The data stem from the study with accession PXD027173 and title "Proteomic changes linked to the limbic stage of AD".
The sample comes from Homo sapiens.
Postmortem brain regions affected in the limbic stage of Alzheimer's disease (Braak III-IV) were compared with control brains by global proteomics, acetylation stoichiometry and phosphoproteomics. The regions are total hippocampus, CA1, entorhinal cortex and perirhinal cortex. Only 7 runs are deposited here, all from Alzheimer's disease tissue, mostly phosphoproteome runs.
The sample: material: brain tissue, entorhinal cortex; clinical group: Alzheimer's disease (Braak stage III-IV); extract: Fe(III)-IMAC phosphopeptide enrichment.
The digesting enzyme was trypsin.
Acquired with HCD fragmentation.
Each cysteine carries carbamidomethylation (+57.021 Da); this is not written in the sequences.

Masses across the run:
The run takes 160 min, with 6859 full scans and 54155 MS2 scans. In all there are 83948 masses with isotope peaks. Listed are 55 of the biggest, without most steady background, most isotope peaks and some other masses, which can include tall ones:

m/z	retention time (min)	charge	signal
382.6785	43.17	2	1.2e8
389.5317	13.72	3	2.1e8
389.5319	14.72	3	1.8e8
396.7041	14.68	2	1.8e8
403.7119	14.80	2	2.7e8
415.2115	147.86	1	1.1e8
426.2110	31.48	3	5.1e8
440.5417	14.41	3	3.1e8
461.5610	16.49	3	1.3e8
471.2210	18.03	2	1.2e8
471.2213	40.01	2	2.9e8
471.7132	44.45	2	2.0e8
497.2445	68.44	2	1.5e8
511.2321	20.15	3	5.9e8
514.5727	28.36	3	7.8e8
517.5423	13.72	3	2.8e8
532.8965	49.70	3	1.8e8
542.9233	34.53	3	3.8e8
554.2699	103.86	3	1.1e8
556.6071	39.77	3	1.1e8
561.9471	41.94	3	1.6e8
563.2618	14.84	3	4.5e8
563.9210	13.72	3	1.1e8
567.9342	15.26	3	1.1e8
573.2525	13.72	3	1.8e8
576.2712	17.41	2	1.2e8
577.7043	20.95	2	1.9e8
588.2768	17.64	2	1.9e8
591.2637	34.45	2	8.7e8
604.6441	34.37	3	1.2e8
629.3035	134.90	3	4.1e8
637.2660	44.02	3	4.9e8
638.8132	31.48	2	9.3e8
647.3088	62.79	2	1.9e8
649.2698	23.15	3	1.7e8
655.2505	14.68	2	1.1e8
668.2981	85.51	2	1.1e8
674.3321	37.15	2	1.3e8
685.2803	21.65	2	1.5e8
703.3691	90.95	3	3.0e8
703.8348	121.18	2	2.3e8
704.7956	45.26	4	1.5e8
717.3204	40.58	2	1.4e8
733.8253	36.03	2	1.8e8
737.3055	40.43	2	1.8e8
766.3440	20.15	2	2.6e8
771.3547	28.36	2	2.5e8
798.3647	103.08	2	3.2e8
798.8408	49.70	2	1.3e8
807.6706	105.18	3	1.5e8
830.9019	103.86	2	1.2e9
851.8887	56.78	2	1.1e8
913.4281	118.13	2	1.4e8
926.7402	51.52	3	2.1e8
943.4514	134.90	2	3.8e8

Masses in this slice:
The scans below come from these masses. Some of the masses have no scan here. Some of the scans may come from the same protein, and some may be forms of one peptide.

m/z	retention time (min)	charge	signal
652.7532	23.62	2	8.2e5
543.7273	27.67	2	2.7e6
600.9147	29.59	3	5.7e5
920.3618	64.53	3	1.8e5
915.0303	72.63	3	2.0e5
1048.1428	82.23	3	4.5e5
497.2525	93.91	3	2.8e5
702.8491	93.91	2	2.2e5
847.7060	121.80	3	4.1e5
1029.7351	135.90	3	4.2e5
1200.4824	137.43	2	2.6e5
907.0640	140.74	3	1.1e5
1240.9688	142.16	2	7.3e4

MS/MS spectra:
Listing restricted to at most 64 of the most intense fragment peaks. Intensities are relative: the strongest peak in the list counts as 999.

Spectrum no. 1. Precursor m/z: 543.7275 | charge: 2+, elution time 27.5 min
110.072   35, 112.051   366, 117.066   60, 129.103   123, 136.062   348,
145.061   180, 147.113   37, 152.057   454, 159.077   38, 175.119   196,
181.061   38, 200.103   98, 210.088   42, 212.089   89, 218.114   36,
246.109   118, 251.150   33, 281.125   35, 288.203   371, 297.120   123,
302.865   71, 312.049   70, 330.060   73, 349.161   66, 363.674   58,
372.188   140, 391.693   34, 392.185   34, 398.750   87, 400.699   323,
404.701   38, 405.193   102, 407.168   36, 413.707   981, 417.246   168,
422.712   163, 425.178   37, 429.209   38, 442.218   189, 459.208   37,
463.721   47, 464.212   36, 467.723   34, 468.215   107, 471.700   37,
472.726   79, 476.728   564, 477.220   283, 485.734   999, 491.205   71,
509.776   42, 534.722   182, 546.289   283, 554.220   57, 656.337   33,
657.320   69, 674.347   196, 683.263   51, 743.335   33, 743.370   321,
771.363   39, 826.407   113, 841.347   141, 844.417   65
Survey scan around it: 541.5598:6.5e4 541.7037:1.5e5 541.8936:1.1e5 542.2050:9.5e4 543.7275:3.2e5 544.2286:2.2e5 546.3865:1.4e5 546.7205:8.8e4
Match: SGTS(ph)QEELR
Match confidence: very high
Peak annotations: 175.119 y1 | 288.203 y2 | 417.246 y3 | 546.289 y4 | 674.347 y5 | 841.347 y6 | 471.700 y7^2 | 145.061 b2 | 246.109 b3 | 656.337 y5-18 | 657.320 y5-17 | 743.370 y6-98 | 372.188 y6-98^2 | 844.417 y7-98 | 422.712 y7-98^2 | 491.205 y8-18^2 | 117.066 a2 | 218.114 a3 | 534.722 p-18^2

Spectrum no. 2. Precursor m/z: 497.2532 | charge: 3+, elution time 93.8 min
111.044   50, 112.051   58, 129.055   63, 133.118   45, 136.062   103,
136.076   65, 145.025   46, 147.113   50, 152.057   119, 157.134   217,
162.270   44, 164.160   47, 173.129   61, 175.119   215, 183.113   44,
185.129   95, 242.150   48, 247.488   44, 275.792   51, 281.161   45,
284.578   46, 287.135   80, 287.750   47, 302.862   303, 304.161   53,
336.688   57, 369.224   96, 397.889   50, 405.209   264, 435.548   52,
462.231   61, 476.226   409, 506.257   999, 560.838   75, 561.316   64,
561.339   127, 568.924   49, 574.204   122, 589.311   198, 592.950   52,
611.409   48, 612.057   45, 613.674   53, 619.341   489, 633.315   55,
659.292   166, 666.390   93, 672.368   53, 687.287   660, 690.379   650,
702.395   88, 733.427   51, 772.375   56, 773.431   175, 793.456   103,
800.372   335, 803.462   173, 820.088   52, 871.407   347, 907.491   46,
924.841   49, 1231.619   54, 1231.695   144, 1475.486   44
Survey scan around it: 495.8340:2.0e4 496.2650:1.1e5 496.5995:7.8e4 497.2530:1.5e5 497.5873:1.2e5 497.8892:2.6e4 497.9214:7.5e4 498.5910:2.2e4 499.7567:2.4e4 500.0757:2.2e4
Match: RS(ph)SYLLAITTER
Match confidence: low
Could also be: RSS(ph)YLLAITTER (low)
Peak annotations (best match): 175.119 y1 | 304.161 y2 | 405.209 y3 | 506.257 y4 | 619.341 y5 | 690.379 y6 | 803.462 y7 | 574.204 b4 | 687.287 b5 | 800.372 b6 | 871.407 b7 | 287.135 y2-17 | 672.368 y6-18 | 336.688 y6-18^2 | 476.226 b4-98 | 589.311 b5-98 | 702.395 b6-98 | 773.431 b7-98 | 659.292 a5 | 772.375 a6 | 157.134 LA-28 internal | 185.129 LA internal | 136.076 immonium Y

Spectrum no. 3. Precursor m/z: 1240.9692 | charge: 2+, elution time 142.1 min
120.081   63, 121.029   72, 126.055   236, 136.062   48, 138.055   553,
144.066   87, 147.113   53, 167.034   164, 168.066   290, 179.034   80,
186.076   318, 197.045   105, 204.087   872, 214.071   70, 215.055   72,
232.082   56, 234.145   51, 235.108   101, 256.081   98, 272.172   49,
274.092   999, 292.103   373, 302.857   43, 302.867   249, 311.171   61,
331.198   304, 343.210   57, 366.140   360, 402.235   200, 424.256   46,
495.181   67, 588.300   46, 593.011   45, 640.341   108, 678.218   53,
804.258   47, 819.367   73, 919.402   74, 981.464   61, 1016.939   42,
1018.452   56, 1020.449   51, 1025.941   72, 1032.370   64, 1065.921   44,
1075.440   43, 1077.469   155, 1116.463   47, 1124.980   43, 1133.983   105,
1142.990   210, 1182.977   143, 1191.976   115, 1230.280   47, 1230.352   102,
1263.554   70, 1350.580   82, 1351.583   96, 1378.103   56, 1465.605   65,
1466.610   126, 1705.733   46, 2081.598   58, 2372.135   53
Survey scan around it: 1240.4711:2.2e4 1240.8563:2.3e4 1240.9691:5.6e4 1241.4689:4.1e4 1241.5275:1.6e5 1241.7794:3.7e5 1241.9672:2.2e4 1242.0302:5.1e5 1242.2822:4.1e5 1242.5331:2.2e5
Match: SFFT(ph)DGS(ph)LDSWGTSEDADAPSK via the M+1 peak
Match confidence: low
Could also be: S(ph)FFTDGS(ph)LDSWGTSEDADAPSK via the M+1 peak (low)
Peak annotations (best match): 147.113 y1 | 234.145 y2 | 331.198 y3 | 402.235 y4 | 588.300 y6 | 919.402 y9 | 1020.449 y10 | 1077.469 y11 | 1263.554 y12 | 1350.580 y13 | 1465.605 y14 | 235.108 b2 | 678.218 b5 | 804.258 b7-98 | 1032.370 b9-98 | 120.081 immonium F | 1351.583 y13 M+1 | 1466.610 y14 M+1

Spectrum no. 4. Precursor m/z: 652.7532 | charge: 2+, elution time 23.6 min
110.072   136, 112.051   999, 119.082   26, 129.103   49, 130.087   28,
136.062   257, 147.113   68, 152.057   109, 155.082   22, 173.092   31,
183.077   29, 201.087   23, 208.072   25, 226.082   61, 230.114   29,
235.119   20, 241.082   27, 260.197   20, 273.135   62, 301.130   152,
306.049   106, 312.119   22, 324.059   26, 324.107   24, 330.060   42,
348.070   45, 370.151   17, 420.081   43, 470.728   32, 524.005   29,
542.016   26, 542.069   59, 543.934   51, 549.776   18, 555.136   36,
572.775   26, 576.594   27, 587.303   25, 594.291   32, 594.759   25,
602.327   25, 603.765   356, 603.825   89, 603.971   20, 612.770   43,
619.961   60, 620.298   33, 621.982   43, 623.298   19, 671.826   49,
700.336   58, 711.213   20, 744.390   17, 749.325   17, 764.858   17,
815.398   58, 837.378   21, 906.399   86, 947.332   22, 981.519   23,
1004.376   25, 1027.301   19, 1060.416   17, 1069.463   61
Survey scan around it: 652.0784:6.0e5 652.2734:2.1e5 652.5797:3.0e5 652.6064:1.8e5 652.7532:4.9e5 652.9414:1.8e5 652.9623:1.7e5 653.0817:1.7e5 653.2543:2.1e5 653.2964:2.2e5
Match: HYS(ph)QDCSSIK
Match confidence: very high
Peak annotations: 147.113 y1 | 260.197 y2 | 594.291 y5 | 837.378 y7 | 1004.376 y8 | 301.130 b2 | 711.213 b5 | 129.103 y1-18 | 130.087 y1-17 | 906.399 y8-98 | 1069.463 y9-98 | 370.151 b3-98 | 947.332 b8-98 | 1027.301 b8-18 | 1060.416 b9-98 | 273.135 a2 | 603.765 p-98^2 | 110.072 immonium H

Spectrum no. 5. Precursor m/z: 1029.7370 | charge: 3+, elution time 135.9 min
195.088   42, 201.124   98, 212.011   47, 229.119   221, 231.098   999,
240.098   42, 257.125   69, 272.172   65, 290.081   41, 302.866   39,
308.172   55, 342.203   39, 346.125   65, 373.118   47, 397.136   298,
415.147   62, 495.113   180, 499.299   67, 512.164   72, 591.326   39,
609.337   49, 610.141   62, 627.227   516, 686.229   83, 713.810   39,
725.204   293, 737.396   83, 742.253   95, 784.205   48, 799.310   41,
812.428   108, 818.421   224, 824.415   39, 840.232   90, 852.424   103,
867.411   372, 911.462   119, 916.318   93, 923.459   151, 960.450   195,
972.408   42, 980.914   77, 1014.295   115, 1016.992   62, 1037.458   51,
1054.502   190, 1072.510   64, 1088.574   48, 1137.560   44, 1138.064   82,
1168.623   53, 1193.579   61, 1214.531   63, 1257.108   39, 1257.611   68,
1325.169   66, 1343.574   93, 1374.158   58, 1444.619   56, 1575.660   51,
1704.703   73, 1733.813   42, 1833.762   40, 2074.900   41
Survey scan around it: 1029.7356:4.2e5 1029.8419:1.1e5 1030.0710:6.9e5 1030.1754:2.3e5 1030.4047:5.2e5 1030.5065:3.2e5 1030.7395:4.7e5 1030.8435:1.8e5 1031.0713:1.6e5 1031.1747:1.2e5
Match: GHLTSLQDAMCETMEQQLSSDPDS(ph)DPD
Match confidence: very high
Peak annotations: 231.098 y2 | 346.125 y3 | 725.204 y6 | 840.232 y7 | 1014.295 y9 | 195.088 b2 | 308.172 b3 | 609.337 b6 | 737.396 b7 | 852.424 b8 | 923.459 b9 | 1054.502 b10 | 1214.531 b11 | 1343.574 b12 | 1444.619 b13 | 1575.660 b14 | 1704.703 b15 | 980.914 b17^2 | 1037.458 b18^2 | 415.147 y4-98 | 495.113 y4-18 | 610.141 y5-18 | 627.227 y6-98 | 742.253 y7-98 | 916.318 y9-98 | 591.326 b6-18 | 713.810 b13-18^2 | 972.408 b17-17^2 | 201.124 SL internal | 257.125 QQ internal | 290.081 CE internal

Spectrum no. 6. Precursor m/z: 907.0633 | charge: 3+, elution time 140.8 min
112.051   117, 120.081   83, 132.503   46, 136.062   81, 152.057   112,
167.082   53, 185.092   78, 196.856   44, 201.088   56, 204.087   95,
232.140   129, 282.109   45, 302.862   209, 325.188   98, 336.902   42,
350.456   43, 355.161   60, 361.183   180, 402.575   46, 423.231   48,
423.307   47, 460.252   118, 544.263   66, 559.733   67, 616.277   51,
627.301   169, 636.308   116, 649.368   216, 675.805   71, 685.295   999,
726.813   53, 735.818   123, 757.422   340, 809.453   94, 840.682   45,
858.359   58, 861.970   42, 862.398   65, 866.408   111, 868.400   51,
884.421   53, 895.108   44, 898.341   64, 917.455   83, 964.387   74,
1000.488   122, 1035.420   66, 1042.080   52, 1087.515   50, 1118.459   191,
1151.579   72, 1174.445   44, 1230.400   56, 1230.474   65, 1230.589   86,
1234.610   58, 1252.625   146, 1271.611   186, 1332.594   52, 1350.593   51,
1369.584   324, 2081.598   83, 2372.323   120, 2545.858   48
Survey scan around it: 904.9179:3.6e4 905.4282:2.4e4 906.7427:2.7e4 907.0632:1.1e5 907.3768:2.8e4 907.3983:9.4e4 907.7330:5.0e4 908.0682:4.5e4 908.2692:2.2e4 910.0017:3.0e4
Match: DPSMS(ph)PLGVATLTPSST(ph)CPSLVEGR
Match confidence: moderate
Could also be: DPS(ph)MSPLGVATLTPSST(ph)CPSLVEGR (very low)
Peak annotations (best match): 232.140 y2 | 361.183 y3 | 460.252 y4 | 757.422 y7 | 917.455 y8 | 1369.584 y12 | 685.295 y12^2 | 735.818 y13^2 | 964.387 b9 | 1035.420 b10 | 1350.593 b13 | 1000.488 y9-98 | 1087.515 y10-98 | 544.263 y10-98^2 | 1271.611 y12-98 | 636.308 y12-98^2 | 726.813 y13-18^2 | 282.109 b3-18 | 866.408 b9-98 | 1118.459 b11-18 | 1151.579 b12-98 | 1252.625 b13-98 | 1332.594 b13-18 | 185.092 a2

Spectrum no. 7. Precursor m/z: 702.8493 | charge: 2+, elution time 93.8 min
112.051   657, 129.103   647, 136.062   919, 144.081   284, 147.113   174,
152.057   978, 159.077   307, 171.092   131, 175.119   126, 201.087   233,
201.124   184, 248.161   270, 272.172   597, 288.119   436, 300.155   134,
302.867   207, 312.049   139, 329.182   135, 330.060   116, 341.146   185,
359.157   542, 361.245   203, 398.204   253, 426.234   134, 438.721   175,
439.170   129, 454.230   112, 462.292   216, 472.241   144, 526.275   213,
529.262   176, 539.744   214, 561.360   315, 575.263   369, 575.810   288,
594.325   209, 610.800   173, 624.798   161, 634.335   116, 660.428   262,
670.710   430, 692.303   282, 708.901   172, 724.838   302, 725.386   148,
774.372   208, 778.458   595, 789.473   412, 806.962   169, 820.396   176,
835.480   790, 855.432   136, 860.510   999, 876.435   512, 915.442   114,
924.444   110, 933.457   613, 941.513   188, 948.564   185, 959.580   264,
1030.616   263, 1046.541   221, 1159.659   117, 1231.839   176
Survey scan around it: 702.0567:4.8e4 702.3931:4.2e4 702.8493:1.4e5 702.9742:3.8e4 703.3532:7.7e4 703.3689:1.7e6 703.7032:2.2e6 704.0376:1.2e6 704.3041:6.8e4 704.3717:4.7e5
Match: SAEALGPGALVS(ph)PR
Match confidence: very high
Peak annotations: 175.119 y1 | 272.172 y2 | 439.170 y3 | 876.435 y8 | 438.721 y8^2 | 933.457 y9 | 1046.541 y10 | 159.077 b2 | 288.119 b3 | 359.157 b4 | 472.241 b5 | 529.262 b6 | 778.458 y8-98 | 835.480 y9-98 | 915.442 y9-18 | 948.564 y10-98 | 341.146 b4-18 | 454.230 b5-18

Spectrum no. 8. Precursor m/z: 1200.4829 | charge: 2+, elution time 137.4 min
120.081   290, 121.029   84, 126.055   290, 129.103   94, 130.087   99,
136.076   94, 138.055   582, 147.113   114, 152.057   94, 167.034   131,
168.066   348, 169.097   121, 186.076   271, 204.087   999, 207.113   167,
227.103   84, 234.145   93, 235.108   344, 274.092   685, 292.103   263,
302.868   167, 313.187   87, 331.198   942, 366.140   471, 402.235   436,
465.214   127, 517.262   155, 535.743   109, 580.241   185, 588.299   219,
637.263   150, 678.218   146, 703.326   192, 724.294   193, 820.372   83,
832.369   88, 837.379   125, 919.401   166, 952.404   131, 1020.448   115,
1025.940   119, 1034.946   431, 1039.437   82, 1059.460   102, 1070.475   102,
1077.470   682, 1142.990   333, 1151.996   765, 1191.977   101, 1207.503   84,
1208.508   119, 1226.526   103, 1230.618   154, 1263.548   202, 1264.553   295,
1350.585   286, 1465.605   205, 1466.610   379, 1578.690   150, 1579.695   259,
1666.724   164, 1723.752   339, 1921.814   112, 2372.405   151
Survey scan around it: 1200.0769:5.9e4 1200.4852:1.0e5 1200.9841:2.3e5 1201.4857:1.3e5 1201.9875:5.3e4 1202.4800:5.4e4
Match: SFFT(ph)DGSLDSWGTSEDADAPSK
Match confidence: high
Could also be: SFFTDGS(ph)LDSWGTSEDADAPSK (very low); S(ph)FFTDGSLDSWGTSEDADAPSK (very low)
Peak annotations (best match): 147.113 y1 | 234.145 y2 | 331.198 y3 | 402.235 y4 | 517.262 y5 | 588.299 y6 | 703.326 y7 | 832.369 y8 | 919.401 y9 | 1020.448 y10 | 1077.470 y11 | 1263.548 y12 | 1350.585 y13 | 1465.605 y14 | 1578.690 y15 | 235.108 b2 | 678.218 b5 | 129.103 y1-18 | 130.087 y1-17 | 313.187 y3-18 | 1059.460 y11-18 | 465.214 b4-98 | 580.241 b5-98 | 637.263 b6-98 | 724.294 b7-98 | 837.379 b8-98 | 952.404 b9-98 | 1039.437 b10-98 | 207.113 a2 | 1191.977 p-17^2 | 169.097 AP internal | 120.081 immonium F | 1264.553 y12 M+1 | 1579.695 y15 M+1

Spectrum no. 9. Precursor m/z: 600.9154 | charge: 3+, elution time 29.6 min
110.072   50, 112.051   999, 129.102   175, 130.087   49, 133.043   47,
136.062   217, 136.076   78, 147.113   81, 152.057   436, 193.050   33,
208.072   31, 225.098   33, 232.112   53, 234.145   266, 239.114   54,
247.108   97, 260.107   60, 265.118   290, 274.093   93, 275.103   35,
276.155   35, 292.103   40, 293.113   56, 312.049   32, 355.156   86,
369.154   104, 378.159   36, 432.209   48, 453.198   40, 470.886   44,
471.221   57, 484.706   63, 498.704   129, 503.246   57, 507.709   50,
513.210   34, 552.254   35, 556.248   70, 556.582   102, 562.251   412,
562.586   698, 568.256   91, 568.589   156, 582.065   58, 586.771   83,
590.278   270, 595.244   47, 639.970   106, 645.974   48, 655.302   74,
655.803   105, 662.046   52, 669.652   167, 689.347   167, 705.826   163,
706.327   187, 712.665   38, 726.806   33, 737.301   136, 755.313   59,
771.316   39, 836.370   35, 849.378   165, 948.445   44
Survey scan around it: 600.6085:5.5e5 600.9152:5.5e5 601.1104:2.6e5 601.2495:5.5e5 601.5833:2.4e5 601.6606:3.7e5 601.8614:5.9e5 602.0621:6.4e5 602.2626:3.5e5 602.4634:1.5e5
Match: EYTHSHVCVSAS(ph)ESK
Match confidence: high
Could also be: EYTHSHVCVS(ph)ASESK (very low)
Peak annotations (best match): 147.113 y1 | 234.145 y2 | 293.113 b2 | 755.313 b6 | 378.159 b6^2 | 507.709 b8^2 | 129.102 y1-18 | 130.087 y1-17 | 432.209 y4-98 | 503.246 y5-98 | 590.278 y6-98 | 689.347 y7-98 | 849.378 y8-98 | 948.445 y9-98 | 586.771 y11-98^2 | 655.302 y12-98^2 | 705.826 y13-98^2 | 275.103 b2-18 | 513.210 b4-18 | 737.301 b6-18 | 369.154 b6-18^2 | 836.370 b7-18 | 498.704 b8-18^2 | 265.118 a2 | 568.256 p-98^3 | 595.244 p-17^3 | 110.072 immonium H | 133.043 immonium C(cam) | 136.076 immonium Y | 568.589 p-98^3 M+1 | 655.803 y12-98^2 M+1 | 706.327 y13-98^2 M+1

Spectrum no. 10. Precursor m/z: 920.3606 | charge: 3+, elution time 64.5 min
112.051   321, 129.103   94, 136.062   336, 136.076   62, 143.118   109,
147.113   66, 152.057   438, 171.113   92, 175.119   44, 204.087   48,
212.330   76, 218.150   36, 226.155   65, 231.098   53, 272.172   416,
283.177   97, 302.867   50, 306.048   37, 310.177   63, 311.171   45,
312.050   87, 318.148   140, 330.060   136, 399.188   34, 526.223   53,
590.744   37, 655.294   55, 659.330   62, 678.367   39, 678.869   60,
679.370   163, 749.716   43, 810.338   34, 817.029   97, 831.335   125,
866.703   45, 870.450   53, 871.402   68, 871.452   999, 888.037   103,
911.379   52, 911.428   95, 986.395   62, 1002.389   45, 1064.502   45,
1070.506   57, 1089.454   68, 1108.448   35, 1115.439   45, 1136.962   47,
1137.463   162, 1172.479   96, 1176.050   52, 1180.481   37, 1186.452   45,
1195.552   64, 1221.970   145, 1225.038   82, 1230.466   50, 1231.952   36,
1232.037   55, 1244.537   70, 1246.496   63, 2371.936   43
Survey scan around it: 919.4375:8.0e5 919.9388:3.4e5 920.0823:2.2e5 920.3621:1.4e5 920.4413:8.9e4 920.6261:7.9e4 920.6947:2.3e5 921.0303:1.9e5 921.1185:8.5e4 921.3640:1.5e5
Match: GLM(ox)AGGRPEGQYS(ph)EDEDTDTDEYK
Match confidence: very high
Peak annotations: 147.113 y1 | 310.177 y2 | 655.294 y5 | 986.395 y8 | 1115.439 y9 | 1230.466 y10 | 171.113 b2 | 318.148 b3 | 659.330 b7 | 1070.506 b11 | 129.103 y1-18 | 1108.448 y19-98^2 | 1136.962 y20-98^2 | 1172.479 y21-98^2 | 143.118 a2 | 136.076 immonium Y

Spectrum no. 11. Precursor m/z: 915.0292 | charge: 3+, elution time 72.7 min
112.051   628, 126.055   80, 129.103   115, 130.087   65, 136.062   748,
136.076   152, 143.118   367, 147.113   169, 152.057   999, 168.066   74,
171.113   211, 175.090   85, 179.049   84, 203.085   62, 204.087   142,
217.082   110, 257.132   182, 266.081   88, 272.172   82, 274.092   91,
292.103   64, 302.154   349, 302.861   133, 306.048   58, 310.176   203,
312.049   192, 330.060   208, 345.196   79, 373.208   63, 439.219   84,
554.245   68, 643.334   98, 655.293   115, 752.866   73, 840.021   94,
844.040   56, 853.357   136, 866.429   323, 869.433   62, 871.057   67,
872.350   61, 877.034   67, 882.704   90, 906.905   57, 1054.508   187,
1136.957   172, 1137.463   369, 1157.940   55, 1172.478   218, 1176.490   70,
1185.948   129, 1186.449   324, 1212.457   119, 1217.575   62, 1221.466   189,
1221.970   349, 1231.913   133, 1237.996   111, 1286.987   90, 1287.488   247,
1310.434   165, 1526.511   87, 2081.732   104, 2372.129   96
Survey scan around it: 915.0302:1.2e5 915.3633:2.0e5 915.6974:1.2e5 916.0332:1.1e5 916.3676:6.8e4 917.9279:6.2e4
Compared with scan 10, the neutral mass is about 15.99 Da lighter. Recurring here: scan 10's b2, y1, y2 and y5. Shifted by that mass: scan 10's b3 to 302.154, b7 to 643.334, b11 to 1054.508.
Match: GLMAGGRPEGQYSEDEDT(ph)DTDEYK
Match confidence: high
Peak annotations: 147.113 y1 | 310.176 y2 | 439.219 y3 | 554.245 y4 | 655.293 y5 | 1310.434 y10 | 1526.511 y12 | 1185.948 y20^2 | 1221.466 y21^2 | 1286.987 y22^2 | 171.113 b2 | 302.154 b3 | 643.334 b7 | 869.433 b9 | 1054.508 b11 | 1217.575 b12 | 129.103 y1-18 | 130.087 y1-17 | 853.357 y7-98 | 1212.457 y10-98 | 1136.957 y20-98^2 | 1172.478 y21-98^2 | 1237.996 y22-98^2 | 143.118 a2 | 136.076 immonium Y | 1137.463 y20-98^2 M+1 | 1186.449 y20^2 M+1 | 1221.970 y21^2 M+1 | 1287.488 y22^2 M+1

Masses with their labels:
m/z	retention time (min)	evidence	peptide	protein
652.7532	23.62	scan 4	HYS(ph)QDCSSIK	ARHGAP23
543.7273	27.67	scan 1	SGTS(ph)QEELR	KIF1A
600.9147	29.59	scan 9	EYTHSHVCVSAS(ph)ESK (site uncertain)	KIF1A
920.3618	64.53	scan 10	GLM(ox)AGGRPEGQYS(ph)EDEDTDTDEYK	RIC8A
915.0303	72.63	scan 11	GLMAGGRPEGQYSEDEDT(ph)DTDEYK	RIC8A
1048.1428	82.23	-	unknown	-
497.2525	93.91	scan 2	RS(ph)SYLLAITTER (site uncertain)	ARHGAP23
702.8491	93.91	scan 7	SAEALGPGALVS(ph)PR	ARHGAP23
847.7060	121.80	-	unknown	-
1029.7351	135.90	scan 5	GHLTSLQDAMCETMEQQLSSDPDS(ph)DPD	RIC8A
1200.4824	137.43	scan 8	SFFT(ph)DGSLDSWGTSEDADAPSK (site uncertain)	ARHGAP23
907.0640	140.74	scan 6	DPSMS(ph)PLGVATLTPSST(ph)CPSLVEGR (site uncertain)	KIF1A
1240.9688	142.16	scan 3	SFFT(ph)DGS(ph)LDSWGTSEDADAPSK via the M+1 peak (site uncertain)	ARHGAP23

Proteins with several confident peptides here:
- Scans 1, 6 and 9: 3 peptides of Kinesin-like protein KIF1A (KIF1A, Q12756). These scans cover residues 934-942, 1466-1480 and 1491-1515 of its 1690 residues.
- Scans 2, 3, 4, 7 and 8: 4 peptides of Rho GTPase-activating protein 23 (ARHGAP23, Q9P227). These scans cover residues 361-374, 596-605, 609-620 and 653-674 of its 1491 residues.
- Scans 5, 10 and 11: 2 peptides of Chaperone Ric-8A (RIC8A, Q9NPQ8). These scans cover residues 424-447 and 505-531 of its 531 residues.